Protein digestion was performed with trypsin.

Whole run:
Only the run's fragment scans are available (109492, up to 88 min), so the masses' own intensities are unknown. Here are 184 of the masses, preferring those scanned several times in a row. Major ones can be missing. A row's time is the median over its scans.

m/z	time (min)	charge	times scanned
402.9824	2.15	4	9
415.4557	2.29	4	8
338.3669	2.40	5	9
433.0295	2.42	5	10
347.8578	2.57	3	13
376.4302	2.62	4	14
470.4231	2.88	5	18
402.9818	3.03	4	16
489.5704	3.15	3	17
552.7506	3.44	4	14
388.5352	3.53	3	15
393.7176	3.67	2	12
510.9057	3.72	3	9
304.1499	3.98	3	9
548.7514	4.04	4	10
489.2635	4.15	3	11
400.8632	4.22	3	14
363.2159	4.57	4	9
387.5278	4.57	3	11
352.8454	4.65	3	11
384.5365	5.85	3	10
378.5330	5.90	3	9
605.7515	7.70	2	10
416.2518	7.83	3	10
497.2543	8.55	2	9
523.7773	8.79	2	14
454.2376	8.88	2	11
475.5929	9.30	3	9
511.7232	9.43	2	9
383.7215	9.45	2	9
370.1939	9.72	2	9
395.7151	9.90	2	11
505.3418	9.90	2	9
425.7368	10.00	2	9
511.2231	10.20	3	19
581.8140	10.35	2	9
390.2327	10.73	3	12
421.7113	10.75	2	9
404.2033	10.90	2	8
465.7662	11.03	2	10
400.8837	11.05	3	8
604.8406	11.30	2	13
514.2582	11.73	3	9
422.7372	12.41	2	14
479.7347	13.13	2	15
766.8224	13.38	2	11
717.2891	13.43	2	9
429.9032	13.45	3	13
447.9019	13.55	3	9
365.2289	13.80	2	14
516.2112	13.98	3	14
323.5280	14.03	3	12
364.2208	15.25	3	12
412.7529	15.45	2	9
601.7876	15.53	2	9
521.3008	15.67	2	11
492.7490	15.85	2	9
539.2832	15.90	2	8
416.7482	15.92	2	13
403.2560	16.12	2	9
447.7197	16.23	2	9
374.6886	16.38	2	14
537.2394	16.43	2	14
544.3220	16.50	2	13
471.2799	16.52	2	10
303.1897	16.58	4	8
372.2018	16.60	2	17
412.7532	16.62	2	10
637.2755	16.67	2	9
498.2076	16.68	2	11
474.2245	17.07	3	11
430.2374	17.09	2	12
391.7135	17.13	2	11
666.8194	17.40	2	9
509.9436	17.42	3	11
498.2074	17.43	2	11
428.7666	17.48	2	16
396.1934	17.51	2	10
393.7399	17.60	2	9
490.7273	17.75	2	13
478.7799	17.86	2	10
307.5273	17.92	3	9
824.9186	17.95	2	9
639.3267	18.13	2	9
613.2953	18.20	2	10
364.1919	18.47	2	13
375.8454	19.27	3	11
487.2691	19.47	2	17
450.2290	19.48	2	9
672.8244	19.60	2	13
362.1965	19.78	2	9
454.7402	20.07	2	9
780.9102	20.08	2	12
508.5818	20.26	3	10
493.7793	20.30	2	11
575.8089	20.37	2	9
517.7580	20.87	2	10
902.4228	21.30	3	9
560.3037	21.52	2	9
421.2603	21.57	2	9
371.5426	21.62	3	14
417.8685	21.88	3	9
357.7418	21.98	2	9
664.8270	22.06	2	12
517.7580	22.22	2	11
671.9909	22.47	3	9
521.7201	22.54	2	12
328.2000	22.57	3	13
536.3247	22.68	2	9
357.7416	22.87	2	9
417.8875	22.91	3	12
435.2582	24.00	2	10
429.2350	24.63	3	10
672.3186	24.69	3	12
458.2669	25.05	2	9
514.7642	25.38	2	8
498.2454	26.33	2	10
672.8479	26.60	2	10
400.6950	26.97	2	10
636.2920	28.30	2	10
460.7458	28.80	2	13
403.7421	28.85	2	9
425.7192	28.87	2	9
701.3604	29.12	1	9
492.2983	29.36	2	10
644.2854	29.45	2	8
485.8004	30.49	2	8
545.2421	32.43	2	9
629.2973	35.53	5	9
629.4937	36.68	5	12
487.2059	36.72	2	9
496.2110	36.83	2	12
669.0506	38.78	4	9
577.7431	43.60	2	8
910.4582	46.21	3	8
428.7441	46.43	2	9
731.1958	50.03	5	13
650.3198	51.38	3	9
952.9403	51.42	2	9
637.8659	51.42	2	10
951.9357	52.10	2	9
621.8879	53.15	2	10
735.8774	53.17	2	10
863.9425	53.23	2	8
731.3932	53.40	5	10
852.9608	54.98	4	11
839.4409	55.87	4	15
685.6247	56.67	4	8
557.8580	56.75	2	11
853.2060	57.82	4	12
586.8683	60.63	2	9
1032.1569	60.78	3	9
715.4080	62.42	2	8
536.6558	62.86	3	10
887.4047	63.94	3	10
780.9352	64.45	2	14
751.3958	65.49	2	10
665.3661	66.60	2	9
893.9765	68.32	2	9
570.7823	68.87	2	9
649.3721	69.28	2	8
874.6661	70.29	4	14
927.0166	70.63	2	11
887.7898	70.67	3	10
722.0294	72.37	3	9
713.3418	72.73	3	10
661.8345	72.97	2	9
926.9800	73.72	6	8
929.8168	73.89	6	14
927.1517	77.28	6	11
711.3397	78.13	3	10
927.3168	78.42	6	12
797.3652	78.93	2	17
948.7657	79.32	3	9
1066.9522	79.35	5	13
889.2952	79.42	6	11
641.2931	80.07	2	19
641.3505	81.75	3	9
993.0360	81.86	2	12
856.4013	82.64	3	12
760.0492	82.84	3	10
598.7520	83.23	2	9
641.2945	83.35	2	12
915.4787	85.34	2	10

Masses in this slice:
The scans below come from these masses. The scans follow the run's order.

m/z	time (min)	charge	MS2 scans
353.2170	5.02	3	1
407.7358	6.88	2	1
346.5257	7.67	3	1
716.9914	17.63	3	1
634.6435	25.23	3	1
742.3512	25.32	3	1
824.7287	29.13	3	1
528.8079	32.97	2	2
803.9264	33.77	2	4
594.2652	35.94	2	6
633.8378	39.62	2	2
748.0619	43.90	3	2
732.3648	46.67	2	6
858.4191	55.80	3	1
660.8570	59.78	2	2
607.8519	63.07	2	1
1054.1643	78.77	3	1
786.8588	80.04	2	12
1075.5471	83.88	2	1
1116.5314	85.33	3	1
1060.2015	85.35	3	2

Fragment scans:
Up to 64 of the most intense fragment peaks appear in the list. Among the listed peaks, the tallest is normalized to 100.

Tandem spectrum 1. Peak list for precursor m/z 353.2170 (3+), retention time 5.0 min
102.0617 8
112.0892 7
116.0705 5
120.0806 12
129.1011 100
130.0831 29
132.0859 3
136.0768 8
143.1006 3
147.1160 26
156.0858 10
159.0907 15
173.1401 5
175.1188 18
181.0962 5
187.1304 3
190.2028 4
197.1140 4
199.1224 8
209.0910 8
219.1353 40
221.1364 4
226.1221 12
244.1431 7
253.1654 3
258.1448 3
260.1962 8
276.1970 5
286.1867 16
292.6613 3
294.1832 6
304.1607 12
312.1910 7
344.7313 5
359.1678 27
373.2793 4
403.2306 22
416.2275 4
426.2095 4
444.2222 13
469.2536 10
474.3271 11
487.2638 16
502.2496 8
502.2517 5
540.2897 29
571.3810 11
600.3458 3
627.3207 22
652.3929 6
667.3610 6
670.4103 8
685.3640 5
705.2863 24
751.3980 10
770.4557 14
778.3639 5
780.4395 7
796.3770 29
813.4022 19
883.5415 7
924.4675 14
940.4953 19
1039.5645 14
Peak identities:
m/z 129.10: y1-18
m/z 244.14: b2
m/z 260.20: y2
m/z 292.66: b5(2+)
m/z 359.17: b3
m/z 373.28: y3
m/z 469.25: b4-18
m/z 474.33: y4
m/z 487.26: b4
m/z 571.38: y5
m/z 667.36: b6-18
m/z 685.36: b6
m/z 780.44: b7-18
Matches:
1. RSDKPTLIK - almost certain
Probably co-isolated: DKWSHVER (3+), giving y1 175.12, y2 304.16, y3 403.23, y4 540.29, y5 627.32, y6 813.40

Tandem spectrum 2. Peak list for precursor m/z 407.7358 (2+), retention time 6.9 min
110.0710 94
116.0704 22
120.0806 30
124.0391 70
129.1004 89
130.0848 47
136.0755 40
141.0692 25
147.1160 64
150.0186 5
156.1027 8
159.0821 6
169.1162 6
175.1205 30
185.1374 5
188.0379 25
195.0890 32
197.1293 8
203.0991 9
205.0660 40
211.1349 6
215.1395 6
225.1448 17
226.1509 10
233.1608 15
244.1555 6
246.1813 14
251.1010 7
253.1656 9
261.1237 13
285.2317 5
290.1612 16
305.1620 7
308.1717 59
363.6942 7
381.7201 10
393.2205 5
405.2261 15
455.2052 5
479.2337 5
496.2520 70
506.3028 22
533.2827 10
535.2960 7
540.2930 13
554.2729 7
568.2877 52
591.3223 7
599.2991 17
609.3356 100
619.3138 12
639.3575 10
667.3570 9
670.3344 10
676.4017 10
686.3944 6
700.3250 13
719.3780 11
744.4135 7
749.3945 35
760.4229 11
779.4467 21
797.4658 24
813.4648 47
Peak identities:
m/z 110.07: imm H
m/z 130.08: y1-17
m/z 136.08: imm Y
m/z 195.09: b2
m/z 246.18: y2
m/z 290.16: b3-18
m/z 308.17: b3
m/z 405.23: b4
m/z 506.30: y4
m/z 540.29: a5
m/z 568.29: b5
m/z 639.36: a6
m/z 667.36: b6
m/z 676.40: y6
m/z 813.46: precursor
Matches:
1. HGIPYVK selected as M+1 - almost certain

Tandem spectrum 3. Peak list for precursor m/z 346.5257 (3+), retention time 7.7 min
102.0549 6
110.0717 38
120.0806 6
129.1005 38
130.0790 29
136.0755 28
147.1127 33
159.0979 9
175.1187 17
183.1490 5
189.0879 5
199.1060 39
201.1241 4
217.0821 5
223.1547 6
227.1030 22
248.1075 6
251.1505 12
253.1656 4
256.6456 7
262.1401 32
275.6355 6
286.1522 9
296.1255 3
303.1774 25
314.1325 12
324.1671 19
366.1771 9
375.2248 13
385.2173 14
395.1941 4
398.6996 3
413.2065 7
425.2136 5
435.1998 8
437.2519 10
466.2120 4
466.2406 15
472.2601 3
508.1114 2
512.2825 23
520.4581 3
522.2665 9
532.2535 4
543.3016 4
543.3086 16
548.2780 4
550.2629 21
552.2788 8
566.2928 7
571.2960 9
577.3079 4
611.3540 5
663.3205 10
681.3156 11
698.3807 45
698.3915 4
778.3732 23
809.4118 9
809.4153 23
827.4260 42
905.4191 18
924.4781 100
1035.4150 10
Peak identities:
m/z 102.05: imm E
m/z 110.07: imm H
m/z 147.11: y1
m/z 183.15: a2
m/z 256.65: y4(2+)
m/z 262.14: y2
m/z 296.13: internal PES-18
m/z 314.13: internal PES
m/z 324.17: internal SVH
m/z 366.18: internal HID
m/z 375.22: y3
m/z 413.21: internal PESV
m/z 437.25: internal SVHI
m/z 512.28: y4
m/z 550.26: internal PESVH
m/z 611.35: y5
m/z 698.38: y6
m/z 809.42: y7-18
m/z 827.43: y7
m/z 924.48: y8
Matches:
1. LPESVHIDK - almost certain

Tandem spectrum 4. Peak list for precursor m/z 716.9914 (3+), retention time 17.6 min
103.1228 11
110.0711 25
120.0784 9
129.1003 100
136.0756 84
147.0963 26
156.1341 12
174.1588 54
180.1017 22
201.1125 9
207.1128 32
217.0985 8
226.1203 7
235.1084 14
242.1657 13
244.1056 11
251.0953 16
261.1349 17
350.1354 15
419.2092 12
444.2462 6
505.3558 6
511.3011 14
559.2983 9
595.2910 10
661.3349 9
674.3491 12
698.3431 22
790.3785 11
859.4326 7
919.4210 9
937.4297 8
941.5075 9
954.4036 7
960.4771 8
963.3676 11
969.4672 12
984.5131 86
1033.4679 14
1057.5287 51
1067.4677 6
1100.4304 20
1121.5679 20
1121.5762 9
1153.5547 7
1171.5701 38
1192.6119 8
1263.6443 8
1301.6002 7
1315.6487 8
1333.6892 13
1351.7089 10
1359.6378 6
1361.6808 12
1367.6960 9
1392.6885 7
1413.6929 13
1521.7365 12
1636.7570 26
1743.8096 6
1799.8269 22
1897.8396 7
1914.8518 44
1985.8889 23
Peak identities:
m/z 110.07: imm H
m/z 136.08: imm Y
m/z 207.11: a2
m/z 217.10: b2-18
m/z 235.11: b2
m/z 350.14: b3
m/z 674.35: y6
m/z 984.51: y9
m/z 1121.57: y10
m/z 1192.61: y11
m/z 1263.64: y12
m/z 1392.69: y13
m/z 1521.74: y14
m/z 1636.76: y15
m/z 1799.83: y16
m/z 1897.84: y17-17
m/z 1914.85: y17
m/z 1985.89: y18
Matches:
1. YADYDEEAAHPNVAAEVER - highly likely

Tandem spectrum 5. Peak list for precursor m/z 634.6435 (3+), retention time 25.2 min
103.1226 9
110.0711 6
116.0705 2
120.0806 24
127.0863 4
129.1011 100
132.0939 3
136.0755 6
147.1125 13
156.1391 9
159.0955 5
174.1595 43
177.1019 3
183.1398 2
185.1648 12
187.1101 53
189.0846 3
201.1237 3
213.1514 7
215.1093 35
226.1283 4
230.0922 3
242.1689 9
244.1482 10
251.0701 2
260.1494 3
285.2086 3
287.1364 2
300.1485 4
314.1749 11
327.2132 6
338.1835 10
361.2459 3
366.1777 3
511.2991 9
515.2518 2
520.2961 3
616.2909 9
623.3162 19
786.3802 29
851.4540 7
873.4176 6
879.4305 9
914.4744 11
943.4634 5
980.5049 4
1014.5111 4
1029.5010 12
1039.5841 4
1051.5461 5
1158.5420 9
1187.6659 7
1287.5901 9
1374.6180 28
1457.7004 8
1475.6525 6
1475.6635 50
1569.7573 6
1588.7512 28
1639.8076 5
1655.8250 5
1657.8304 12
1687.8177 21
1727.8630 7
Peak identities:
m/z 136.08: imm Y
m/z 187.11: a2
m/z 314.17: b3
m/z 338.18: y2
m/z 515.25: y8(2+)
m/z 623.32: y5
m/z 786.38: y6
m/z 873.42: b8
m/z 914.47: y7
m/z 1029.50: y8
m/z 1158.54: y9
m/z 1287.59: y10
m/z 1374.62: y11
m/z 1475.66: y12
m/z 1588.75: y13
m/z 1687.82: y14
Matches:
1. DVVITSEEDKYGVEYR - almost certain

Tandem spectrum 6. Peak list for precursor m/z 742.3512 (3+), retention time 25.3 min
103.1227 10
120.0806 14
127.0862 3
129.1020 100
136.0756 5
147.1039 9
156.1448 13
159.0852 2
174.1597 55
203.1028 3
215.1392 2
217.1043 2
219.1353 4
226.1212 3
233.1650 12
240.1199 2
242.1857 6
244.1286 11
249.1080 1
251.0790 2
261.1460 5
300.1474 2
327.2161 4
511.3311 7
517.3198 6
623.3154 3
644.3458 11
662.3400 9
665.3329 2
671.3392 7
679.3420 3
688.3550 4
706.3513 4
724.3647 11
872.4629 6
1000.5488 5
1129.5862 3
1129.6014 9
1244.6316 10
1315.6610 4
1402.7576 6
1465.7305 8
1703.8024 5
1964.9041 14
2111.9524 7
Peak identities:
m/z 120.08: imm F
m/z 136.08: imm Y
m/z 233.17: a2
m/z 644.35: y6
m/z 872.46: y8
m/z 1000.55: y9
m/z 1129.60: y10
m/z 1244.63: y11
m/z 1315.66: y12
m/z 1703.80: y15-18
m/z 1964.90: y18
m/z 2111.95: y19
Matches:
1. LFDGAQDYAN(+0.98)EKEVGQGINR - highly likely

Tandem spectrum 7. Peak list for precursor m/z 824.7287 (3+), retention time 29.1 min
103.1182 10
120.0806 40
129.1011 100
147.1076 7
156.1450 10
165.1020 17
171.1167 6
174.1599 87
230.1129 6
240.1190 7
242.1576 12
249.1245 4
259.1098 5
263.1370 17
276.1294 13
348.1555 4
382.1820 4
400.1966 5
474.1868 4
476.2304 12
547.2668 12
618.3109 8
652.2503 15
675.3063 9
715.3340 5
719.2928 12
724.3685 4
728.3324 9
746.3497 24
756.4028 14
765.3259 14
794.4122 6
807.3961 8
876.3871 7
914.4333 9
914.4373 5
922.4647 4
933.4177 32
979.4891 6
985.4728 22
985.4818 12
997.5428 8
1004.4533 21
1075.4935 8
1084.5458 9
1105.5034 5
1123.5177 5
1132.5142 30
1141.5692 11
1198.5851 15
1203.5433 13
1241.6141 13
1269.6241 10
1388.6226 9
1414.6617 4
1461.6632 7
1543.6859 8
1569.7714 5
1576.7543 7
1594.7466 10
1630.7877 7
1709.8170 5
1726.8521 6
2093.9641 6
Peak identities:
m/z 120.08: imm F
m/z 129.10: y1-18
m/z 249.12: a2
m/z 259.11: b2-18
m/z 348.16: b3
m/z 476.23: y4
m/z 547.27: y5
m/z 618.31: y6
m/z 675.31: b8
m/z 728.33: b9-18
m/z 746.35: b9
m/z 876.39: y8
m/z 914.44: b11
m/z 933.42: y9
m/z 985.47: b12
m/z 1004.45: y10
m/z 1075.49: y11
m/z 1084.55: b13
m/z 1132.51: y12
m/z 1141.57: b14
m/z 1198.59: b15
m/z 1203.54: y13
m/z 1269.62: b16
m/z 1388.62: y16
m/z 1709.82: y20-17
m/z 1726.85: y20
Matches:
1. FEAGAAGAAPAAVGGAAGAAGEEAAAEEK - almost certain

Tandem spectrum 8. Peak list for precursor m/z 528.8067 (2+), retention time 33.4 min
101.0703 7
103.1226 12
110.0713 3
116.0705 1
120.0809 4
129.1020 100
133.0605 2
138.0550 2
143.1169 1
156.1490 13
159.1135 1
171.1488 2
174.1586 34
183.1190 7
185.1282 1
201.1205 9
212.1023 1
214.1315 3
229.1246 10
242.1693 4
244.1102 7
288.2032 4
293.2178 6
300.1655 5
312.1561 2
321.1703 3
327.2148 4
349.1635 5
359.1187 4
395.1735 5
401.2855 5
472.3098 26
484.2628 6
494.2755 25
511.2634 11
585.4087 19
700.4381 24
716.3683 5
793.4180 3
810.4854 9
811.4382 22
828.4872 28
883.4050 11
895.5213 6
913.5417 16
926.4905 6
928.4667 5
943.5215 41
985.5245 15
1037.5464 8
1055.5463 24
Peak identities:
m/z 101.07: imm Q
m/z 201.12: a2
m/z 288.20: y2
m/z 359.12: internal DQD
m/z 401.29: y3
m/z 585.41: y5
m/z 700.44: y6
m/z 810.49: y7-18
m/z 828.49: y7
m/z 926.49: y8-17
m/z 943.52: y8
Matches:
1. IDQDIALIR - almost certain

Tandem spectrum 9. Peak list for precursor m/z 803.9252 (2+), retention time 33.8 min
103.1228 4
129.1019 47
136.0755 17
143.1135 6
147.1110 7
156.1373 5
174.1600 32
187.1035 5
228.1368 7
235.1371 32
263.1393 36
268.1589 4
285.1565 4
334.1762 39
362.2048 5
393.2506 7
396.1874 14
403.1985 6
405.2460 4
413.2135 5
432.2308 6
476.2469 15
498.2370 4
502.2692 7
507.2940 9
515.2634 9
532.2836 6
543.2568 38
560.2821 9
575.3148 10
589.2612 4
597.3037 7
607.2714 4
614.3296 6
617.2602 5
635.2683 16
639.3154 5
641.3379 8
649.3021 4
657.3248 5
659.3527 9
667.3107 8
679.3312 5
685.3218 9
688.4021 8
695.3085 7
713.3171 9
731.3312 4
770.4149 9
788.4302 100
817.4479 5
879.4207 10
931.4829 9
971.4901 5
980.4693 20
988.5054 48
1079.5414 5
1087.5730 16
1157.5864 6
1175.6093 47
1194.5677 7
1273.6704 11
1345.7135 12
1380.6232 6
Peak identities:
m/z 129.10: y1-18
m/z 136.08: imm Y
m/z 147.11: y1
m/z 263.14: b2
m/z 334.18: b3
m/z 362.20: y4
m/z 476.25: y5
m/z 502.27: b5-18
m/z 575.31: y6
m/z 688.40: y7
m/z 817.45: y8
m/z 931.48: y9
m/z 988.51: y10
m/z 1087.57: y11
m/z 1157.59: y12-17
m/z 1273.67: y13
Matches:
1. VYAVSVGNELVNSGAK - almost certain

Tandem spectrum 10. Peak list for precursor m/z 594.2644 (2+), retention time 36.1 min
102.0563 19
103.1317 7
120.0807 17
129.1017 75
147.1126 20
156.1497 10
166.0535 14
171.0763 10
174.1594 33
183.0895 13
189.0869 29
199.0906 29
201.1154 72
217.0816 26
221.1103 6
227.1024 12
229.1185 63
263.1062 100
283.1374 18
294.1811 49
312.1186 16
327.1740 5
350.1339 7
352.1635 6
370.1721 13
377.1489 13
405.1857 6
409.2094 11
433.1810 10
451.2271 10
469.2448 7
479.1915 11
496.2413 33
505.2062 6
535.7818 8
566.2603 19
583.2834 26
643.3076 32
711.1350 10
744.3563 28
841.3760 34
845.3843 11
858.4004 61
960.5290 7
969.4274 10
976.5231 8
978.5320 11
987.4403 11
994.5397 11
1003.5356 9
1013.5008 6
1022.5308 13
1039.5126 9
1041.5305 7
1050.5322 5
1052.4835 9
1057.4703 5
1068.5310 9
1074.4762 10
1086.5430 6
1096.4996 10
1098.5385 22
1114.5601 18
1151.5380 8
Peak identities:
m/z 102.06: imm E
m/z 120.08: imm F
m/z 129.10: y1-18
m/z 147.11: y1
m/z 294.18: y2
m/z 312.12: b3-18
m/z 350.13: internal FSD
m/z 409.21: y3
m/z 496.24: y4
m/z 643.31: y5
m/z 744.36: y6
m/z 841.38: y7-17
m/z 858.40: y7
m/z 969.43: y8-18
m/z 987.44: y8
m/z 1074.48: y9
Matches:
1. (+42.01)-ASENTFSDFK - almost certain

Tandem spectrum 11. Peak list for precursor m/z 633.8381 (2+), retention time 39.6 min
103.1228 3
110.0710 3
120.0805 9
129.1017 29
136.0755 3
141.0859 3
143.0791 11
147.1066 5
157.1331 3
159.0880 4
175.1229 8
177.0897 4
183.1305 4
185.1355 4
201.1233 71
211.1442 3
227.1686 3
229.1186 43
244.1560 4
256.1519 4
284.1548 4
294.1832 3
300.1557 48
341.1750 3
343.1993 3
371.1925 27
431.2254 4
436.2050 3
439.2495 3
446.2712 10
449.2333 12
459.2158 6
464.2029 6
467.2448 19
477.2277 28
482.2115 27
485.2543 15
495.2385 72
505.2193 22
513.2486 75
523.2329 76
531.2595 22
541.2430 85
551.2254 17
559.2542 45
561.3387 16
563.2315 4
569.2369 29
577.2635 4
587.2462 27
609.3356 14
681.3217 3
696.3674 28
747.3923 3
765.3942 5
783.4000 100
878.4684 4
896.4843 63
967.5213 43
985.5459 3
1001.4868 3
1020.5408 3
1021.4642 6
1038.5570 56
Peak identities:
m/z 136.08: imm Y
m/z 201.12: a2
m/z 229.12: b2
m/z 300.16: b3
m/z 343.20: a4
m/z 371.19: b4
m/z 446.27: y4
m/z 609.34: y5
m/z 696.37: y6
m/z 765.39: y7-18
m/z 783.40: y7
m/z 878.47: y8-18
m/z 896.48: y8
m/z 967.52: y9
m/z 1020.54: y10-18
m/z 1038.56: y10
Matches:
1. DIAALSSYGTIR - almost certain

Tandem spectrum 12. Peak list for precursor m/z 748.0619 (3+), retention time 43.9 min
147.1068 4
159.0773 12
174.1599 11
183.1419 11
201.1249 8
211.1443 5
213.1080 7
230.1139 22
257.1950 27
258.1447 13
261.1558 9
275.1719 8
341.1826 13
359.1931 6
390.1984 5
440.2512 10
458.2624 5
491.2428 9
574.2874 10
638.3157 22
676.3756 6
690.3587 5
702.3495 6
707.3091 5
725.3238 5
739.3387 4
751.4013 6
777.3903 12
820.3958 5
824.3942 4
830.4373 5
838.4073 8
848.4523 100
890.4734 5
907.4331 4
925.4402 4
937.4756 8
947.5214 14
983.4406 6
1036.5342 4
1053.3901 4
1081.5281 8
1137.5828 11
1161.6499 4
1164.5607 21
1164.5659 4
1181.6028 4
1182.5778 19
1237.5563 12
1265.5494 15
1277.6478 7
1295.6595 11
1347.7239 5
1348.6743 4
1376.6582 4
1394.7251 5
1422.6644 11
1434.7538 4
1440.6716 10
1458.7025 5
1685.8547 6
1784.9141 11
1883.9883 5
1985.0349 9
Peak identities:
m/z 159.08: b2
m/z 201.12: internal VT
m/z 211.14: internal PI
m/z 258.14: b3
m/z 275.17: y2
m/z 341.18: b4-18
m/z 359.19: b4
m/z 390.20: y3
m/z 440.25: b5-18
m/z 458.26: b5
m/z 491.24: y4
m/z 574.29: internal PIFTD
m/z 638.32: y5
m/z 702.35: internal PIFTDQ
m/z 751.40: y6
m/z 830.44: y7-18
m/z 848.45: y7
m/z 947.52: y8
m/z 1081.53: b12
m/z 1161.65: y10
m/z 1164.57: b13-18
m/z 1182.58: b13
m/z 1277.65: b14-18
m/z 1295.66: b14
m/z 1347.72: y12
m/z 1394.73: b15
m/z 1434.75: y13
m/z 1685.85: y16
m/z 1784.91: y17
m/z 1883.99: y18
m/z 1985.03: y19
Matches:
1. SAVTVVGGHSGETIVPIFTDQK - almost certain

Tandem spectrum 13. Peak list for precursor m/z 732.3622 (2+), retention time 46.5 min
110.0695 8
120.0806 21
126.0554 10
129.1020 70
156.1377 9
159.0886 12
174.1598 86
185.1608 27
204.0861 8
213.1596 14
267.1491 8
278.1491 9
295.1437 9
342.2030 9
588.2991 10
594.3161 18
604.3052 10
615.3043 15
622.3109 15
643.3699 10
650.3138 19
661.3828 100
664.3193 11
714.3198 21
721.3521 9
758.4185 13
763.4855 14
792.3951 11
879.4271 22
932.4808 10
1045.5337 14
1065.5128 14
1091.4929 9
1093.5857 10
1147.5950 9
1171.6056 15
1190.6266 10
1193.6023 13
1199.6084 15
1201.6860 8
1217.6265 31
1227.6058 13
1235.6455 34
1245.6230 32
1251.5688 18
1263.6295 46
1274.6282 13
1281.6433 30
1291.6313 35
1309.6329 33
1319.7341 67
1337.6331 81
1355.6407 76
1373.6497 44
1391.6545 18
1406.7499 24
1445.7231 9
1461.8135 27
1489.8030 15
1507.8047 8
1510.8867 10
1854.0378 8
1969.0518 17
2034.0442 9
Peak identities:
m/z 129.10: y1-18
m/z 213.16: b2
m/z 650.31: y6
m/z 721.35: y7
m/z 792.40: y8
m/z 879.43: y9
m/z 1065.51: y10
m/z 1251.57: y12
Matches:
1. LVGEWSAALTDCAK - highly likely

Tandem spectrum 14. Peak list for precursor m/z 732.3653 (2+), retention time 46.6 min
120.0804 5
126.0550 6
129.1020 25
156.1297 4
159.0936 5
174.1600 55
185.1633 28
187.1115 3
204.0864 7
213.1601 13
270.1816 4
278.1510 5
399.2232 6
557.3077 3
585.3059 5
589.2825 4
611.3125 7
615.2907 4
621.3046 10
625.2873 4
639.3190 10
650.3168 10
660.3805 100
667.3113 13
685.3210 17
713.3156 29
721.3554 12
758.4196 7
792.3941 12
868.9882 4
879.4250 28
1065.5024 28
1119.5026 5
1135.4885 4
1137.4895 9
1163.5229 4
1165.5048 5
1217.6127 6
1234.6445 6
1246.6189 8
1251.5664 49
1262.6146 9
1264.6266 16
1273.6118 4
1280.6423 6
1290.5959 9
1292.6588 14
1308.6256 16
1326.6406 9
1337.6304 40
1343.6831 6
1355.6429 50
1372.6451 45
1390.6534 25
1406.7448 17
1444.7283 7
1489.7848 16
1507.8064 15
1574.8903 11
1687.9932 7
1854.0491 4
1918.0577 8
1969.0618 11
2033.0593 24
Same precursor as scan 13 and at about the same time. The peaks in common include that scan's b2, y6, y7, y8, y9, y10 and y12.
Peak identities:
m/z 129.10: y1-18
m/z 159.09: imm W
m/z 185.16: a2
m/z 213.16: b2
m/z 270.18: b3
m/z 399.22: b4
m/z 557.31: a5
m/z 585.31: b5
m/z 650.32: y6
m/z 667.31: y13-17(2+)
m/z 721.36: y7
m/z 792.39: y8
m/z 879.43: y9
m/z 1065.50: y10
m/z 1251.57: y12
Matches:
1. LVGEWSAALTDCAK - almost certain

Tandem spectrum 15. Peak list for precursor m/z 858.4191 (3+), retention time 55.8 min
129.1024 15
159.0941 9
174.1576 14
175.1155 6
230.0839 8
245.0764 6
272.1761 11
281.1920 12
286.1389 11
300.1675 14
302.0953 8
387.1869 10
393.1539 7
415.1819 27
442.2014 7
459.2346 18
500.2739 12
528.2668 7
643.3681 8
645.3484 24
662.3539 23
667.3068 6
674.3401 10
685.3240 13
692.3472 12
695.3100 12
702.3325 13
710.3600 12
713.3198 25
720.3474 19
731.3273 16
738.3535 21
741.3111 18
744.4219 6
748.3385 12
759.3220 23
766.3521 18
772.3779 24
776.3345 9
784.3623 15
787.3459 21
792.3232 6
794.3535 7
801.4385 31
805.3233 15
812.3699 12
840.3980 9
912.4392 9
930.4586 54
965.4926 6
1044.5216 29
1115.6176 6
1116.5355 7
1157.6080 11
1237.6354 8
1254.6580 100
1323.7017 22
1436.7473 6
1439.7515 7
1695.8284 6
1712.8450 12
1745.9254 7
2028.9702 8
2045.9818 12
Peak identities:
m/z 159.09: imm W
m/z 175.12: y1
m/z 286.14: b3
m/z 387.19: a4
m/z 415.18: b4
m/z 500.27: a5
m/z 528.27: b5
m/z 645.35: y5
m/z 744.42: y6
m/z 801.44: y7
m/z 930.46: y17(2+)
m/z 1044.52: y9
m/z 1157.61: y10
m/z 1237.64: y11-17
m/z 1254.66: y11
m/z 1439.75: y13
m/z 1695.83: y16-17
m/z 1712.85: y16
m/z 2028.97: y18-17
m/z 2045.98: y18
Matches:
1. LGDEIWFSGENAPLNEGVSVHFR - almost certain

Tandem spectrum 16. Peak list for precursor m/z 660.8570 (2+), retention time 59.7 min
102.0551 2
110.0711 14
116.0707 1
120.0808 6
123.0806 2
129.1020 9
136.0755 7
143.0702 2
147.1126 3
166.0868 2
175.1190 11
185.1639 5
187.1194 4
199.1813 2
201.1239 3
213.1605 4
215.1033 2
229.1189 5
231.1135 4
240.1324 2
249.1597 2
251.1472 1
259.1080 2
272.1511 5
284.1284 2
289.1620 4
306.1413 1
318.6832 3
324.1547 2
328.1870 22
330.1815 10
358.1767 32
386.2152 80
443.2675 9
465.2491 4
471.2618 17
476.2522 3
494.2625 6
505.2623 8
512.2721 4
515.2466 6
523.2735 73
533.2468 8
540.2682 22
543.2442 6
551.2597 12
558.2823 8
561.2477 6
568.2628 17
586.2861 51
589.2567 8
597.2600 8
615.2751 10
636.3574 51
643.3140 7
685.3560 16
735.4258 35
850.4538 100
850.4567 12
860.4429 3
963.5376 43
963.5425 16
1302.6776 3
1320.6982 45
Peak identities:
m/z 110.07: imm H
m/z 120.08: imm F
m/z 175.12: y1
m/z 185.16: internal VI-28
m/z 201.12: internal ID-28
m/z 213.16: internal VI
m/z 215.10: internal DV
m/z 229.12: internal ID
m/z 231.11: a2
m/z 259.11: b2
m/z 289.16: y2
m/z 318.68: y5(2+)
m/z 328.19: internal VID
m/z 330.18: a3
m/z 358.18: b3
m/z 386.22: y3
m/z 443.27: a4
m/z 465.25: internal DVLH
m/z 471.26: b4
m/z 505.26: y4-18
m/z 523.27: y4
m/z 586.29: b5
m/z 636.36: y5
m/z 685.36: b6
m/z 735.43: y6
m/z 850.45: y7
m/z 963.54: y8
m/z 1320.70: precursor
Matches:
1. (-17.03)-QFVIDVLHPNR - almost certain

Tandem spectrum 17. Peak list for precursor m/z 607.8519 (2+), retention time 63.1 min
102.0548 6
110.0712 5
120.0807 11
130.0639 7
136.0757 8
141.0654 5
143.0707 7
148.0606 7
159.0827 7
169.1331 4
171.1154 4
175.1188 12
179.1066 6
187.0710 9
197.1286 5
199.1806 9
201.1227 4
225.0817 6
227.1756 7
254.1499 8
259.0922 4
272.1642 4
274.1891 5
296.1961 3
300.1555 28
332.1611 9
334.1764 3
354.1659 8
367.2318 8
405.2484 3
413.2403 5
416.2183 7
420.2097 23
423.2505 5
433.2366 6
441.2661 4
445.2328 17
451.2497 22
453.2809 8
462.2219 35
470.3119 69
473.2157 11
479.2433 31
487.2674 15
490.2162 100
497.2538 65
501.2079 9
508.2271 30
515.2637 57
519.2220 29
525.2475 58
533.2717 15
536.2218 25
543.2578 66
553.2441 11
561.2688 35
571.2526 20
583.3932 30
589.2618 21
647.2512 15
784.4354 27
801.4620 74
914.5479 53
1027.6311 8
Peak identities: -
Matches: no peptide assigned

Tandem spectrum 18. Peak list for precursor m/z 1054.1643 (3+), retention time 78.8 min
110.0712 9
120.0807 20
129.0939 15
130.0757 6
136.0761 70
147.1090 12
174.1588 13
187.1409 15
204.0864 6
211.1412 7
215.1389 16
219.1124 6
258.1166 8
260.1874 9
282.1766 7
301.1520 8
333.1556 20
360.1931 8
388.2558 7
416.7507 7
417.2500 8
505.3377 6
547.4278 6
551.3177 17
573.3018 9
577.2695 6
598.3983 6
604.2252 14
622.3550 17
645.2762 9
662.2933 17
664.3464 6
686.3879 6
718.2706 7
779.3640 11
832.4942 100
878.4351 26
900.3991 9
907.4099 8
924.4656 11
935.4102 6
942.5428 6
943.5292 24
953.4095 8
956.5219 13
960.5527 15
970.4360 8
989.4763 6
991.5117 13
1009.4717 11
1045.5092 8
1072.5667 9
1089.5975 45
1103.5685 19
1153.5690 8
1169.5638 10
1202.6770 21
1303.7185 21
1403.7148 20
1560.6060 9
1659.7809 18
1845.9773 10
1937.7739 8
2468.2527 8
Peak identities:
m/z 120.08: imm F
m/z 136.08: imm Y
m/z 215.14: internal LT
m/z 388.26: y3
m/z 416.75: y7(2+)
m/z 417.25: y7(2+) M+1
m/z 551.32: y4
m/z 573.30: internal PLAYQ
m/z 622.36: y5
m/z 686.39: internal PLAYQL
m/z 832.49: y7
m/z 943.53: y8-17
m/z 960.55: y8
m/z 1072.57: y9-17
m/z 1089.60: y9
m/z 1153.57: y19-18(2+)
m/z 1202.68: y10
m/z 1303.72: y11
Matches:
1. VCANLGDYYN(+0.98)ECFSYLTIEQPLAYQLK selected as M+1 - less likely
2. VCAN(+0.98)LGDYYNECFSYLTIEQPLAYQLK selected as M+1 - less likely
3. VCANLGDYYNECFSYLTIEQPLAYQLK selected as M+2 - less likely

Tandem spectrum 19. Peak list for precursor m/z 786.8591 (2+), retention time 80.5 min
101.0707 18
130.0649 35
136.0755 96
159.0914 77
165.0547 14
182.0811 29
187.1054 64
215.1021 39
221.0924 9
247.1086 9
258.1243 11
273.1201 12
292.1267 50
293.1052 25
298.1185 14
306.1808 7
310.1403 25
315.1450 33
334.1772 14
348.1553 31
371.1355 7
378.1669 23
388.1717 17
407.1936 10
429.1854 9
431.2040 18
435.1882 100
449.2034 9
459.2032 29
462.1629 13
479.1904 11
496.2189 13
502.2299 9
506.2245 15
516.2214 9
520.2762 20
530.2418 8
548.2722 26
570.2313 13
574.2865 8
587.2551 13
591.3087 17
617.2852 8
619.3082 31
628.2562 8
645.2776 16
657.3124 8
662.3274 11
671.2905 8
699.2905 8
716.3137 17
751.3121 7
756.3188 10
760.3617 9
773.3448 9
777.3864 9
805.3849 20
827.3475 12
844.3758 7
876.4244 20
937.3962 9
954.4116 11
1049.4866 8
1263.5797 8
Peak identities:
m/z 101.07: imm Q
m/z 136.08: imm Y
m/z 159.09: imm W
m/z 182.08: y1
m/z 187.11: a2
m/z 215.10: b2
m/z 221.09: internal YG
m/z 258.12: internal AW
m/z 273.12: internal ASN
m/z 292.13: y2-18
m/z 310.14: y2
m/z 315.15: internal WQ
m/z 334.18: internal YGI
m/z 378.17: b3
m/z 407.19: a4
m/z 429.19: internal NWQ
m/z 435.19: b4
m/z 479.19: y3-17
m/z 496.22: y3
m/z 516.22: internal SNWQ
m/z 520.28: a5
m/z 548.27: b5
m/z 619.31: b6
m/z 751.31: y6-17
m/z 805.38: b7
m/z 876.42: b8
m/z 954.41: y7
m/z 1263.58: b11
Matches:
1. DVYGIAWASNWQY - almost certain

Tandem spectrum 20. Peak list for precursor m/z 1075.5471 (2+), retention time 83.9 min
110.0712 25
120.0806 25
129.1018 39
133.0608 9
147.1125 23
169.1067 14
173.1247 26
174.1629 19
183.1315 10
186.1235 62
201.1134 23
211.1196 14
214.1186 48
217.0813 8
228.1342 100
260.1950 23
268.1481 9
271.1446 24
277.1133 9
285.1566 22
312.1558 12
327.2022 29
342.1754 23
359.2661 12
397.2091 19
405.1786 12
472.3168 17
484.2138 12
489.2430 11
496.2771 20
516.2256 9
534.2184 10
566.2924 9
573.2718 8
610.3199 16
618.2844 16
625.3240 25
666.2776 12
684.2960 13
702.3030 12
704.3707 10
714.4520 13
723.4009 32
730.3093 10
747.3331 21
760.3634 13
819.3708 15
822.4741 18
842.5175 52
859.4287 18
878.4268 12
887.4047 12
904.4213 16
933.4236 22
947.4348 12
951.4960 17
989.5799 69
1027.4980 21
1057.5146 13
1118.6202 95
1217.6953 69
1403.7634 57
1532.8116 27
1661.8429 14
Peak identities:
m/z 120.08: imm F
m/z 129.10: y1-18
m/z 147.11: y1
m/z 186.12: a2
m/z 214.12: b2
m/z 228.13: internal VAG
m/z 260.20: y2
m/z 285.16: b3
m/z 342.18: b4
m/z 359.27: y3
m/z 405.18: internal AGFE
m/z 489.24: b5
m/z 618.28: b6
m/z 714.45: y6
m/z 730.31: b7-17
m/z 747.33: b7
m/z 842.52: y8
m/z 933.42: b8
m/z 989.58: y9
m/z 1118.62: y10
m/z 1217.70: y11
m/z 1403.76: y12
m/z 1532.81: y13
m/z 1661.84: y14
Matches:
1. NVAGFEEWVEFGANQLVIK - almost certain

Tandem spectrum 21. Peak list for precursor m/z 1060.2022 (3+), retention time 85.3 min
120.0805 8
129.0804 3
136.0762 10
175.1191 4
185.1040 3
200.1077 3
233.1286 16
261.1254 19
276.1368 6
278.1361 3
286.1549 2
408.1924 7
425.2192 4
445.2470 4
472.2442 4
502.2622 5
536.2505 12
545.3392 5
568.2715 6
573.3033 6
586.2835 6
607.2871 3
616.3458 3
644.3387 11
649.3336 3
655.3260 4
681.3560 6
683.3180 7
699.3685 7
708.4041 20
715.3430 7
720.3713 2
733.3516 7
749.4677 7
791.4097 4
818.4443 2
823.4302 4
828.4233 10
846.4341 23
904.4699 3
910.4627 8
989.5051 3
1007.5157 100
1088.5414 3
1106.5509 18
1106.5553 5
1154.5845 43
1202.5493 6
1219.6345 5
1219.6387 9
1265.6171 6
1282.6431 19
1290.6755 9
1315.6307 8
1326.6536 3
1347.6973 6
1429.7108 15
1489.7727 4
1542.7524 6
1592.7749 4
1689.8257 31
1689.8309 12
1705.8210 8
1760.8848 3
Peak identities:
m/z 120.08: imm F
m/z 136.08: imm Y
m/z 175.12: y1
m/z 233.13: internal PY-28
m/z 261.13: internal PY
m/z 276.14: internal FQ
m/z 408.19: internal FPY
m/z 445.25: internal PYLA
m/z 502.26: internal PYLAG
m/z 536.25: internal PYFQ
m/z 545.34: y5
m/z 568.27: b6-18
m/z 573.30: internal PYLAGA
m/z 586.28: b6
m/z 681.36: b7-18
m/z 683.32: internal PYFQF
m/z 699.37: b7
m/z 708.40: y6
m/z 818.44: a8
m/z 823.43: y7
m/z 828.42: b8-18
m/z 846.43: b8
m/z 910.46: y8
m/z 989.51: y9-18
m/z 1007.52: y9
m/z 1088.54: b10-18
m/z 1106.55: b10
m/z 1154.58: y10
m/z 1219.63: b11
m/z 1265.62: y11-17
m/z 1282.64: y11
m/z 1290.68: b12
m/z 1347.70: b13
m/z 1429.71: y12
m/z 1489.77: b15
m/z 1592.77: y13
m/z 1689.83: y14
Matches:
1. IGGQETLFPYLAGAAPYFQFPSDYGISLR - almost certain

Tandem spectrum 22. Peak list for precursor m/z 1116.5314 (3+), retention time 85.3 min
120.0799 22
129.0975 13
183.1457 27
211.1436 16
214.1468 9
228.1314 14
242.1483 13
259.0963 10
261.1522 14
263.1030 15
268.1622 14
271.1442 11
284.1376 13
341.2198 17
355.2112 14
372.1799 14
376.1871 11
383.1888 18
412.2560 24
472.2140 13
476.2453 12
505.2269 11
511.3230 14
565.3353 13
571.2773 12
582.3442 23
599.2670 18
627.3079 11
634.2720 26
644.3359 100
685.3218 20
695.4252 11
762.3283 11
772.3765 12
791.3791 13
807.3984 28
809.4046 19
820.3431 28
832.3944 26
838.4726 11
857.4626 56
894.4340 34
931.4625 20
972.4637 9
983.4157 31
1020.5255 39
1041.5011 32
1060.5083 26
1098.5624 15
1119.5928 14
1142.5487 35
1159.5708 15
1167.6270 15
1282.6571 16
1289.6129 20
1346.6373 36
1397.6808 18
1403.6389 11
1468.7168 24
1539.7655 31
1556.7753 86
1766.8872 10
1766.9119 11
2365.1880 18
Peak identities:
m/z 120.08: imm F
m/z 211.14: internal PL
m/z 263.10: b2
m/z 376.19: b3
m/z 476.25: y4
m/z 505.23: b4
m/z 599.27: internal PEGVSE
m/z 627.31: y6-17
m/z 634.27: b5
m/z 644.34: y6
m/z 807.40: y7
m/z 894.43: y8
m/z 983.42: b7
m/z 1041.50: y9
m/z 1142.55: y10
m/z 1289.61: y11
m/z 1346.64: y12
m/z 1556.78: y14
m/z 1766.91: y16
m/z 2365.19: y22
Matches:
1. DFIEEWYPEGVSEPLPLGFTFSYPASQNK - almost certain

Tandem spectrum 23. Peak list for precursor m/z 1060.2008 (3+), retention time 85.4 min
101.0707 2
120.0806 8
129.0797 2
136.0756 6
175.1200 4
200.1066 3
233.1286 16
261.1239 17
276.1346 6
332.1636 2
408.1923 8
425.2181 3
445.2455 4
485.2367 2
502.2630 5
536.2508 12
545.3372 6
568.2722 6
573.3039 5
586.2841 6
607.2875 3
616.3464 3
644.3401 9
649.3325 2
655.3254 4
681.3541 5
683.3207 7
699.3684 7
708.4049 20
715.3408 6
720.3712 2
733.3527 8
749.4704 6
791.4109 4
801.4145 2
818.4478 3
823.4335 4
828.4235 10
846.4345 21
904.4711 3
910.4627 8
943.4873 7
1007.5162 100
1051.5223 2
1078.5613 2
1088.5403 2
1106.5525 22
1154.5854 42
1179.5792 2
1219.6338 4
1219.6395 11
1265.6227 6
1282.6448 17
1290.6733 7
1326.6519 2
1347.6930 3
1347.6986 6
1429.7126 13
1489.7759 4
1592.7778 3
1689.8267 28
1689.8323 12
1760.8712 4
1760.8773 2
Same precursor as scan 21 and at about the same time. Shared peaks include that scan's y7, y8, y9, y10, y11, y12, y13 and y14.
Peak identities:
m/z 101.07: imm Q
m/z 120.08: imm F
m/z 136.08: imm Y
m/z 175.12: y1
m/z 233.13: internal PY-28
m/z 261.12: internal PY
m/z 276.13: internal FQ
m/z 332.16: internal APY
m/z 408.19: internal FPY
m/z 445.25: internal PYLA
m/z 485.24: b5
m/z 502.26: internal PYLAG
m/z 536.25: internal PYFQ
m/z 545.34: y5
m/z 568.27: b6-18
m/z 573.30: internal PYLAGA
m/z 586.28: b6
m/z 681.35: b7-18
m/z 683.32: internal PYFQF
m/z 699.37: b7
m/z 708.40: y6
m/z 823.43: y7
m/z 828.42: b8-18
m/z 846.43: b8
m/z 910.46: y8
m/z 943.49: b9
m/z 1007.52: y9
m/z 1078.56: a10
m/z 1088.54: b10-18
m/z 1106.55: b10
m/z 1154.59: y10
m/z 1219.63: b11
m/z 1265.62: y11-17
m/z 1282.64: y11
m/z 1290.67: b12
m/z 1347.69: b13
m/z 1429.71: y12
m/z 1489.78: b15
m/z 1592.78: y13
m/z 1689.83: y14
m/z 1760.87: y15
Matches:
1. IGGQETLFPYLAGAAPYFQFPSDYGISLR - almost certain

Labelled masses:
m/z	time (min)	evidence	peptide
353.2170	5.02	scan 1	RSDKPTLIK
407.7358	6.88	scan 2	HGIPYVK selected as M+1
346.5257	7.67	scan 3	LPESVHIDK
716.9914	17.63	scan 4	YADYDEEAAHPNVAAEVER
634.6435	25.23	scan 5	DVVITSEEDKYGVEYR
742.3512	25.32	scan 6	LFDGAQDYAN(+0.98)EKEVGQGINR
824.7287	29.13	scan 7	FEAGAAGAAPAAVGGAAGAAGEEAAAEEK
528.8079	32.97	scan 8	IDQDIALIR
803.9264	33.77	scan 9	VYAVSVGNELVNSGAK
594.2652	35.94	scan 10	(+42.01)-ASENTFSDFK
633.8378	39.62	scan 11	DIAALSSYGTIR
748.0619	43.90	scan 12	SAVTVVGGHSGETIVPIFTDQK
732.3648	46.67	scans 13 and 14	LVGEWSAALTDCAK
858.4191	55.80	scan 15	LGDEIWFSGENAPLNEGVSVHFR
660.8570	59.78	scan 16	(-17.03)-QFVIDVLHPNR
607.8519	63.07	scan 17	unknown
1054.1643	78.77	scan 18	VCANLGDYYN(+0.98)ECFSYLTIEQPLAYQLK selected as M+1 (uncertain)
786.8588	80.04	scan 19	DVYGIAWASNWQY
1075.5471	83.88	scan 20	NVAGFEEWVEFGANQLVIK
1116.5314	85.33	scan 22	DFIEEWYPEGVSEPLPLGFTFSYPASQNK
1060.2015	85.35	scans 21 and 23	IGGQETLFPYLAGAAPYFQFPSDYGISLR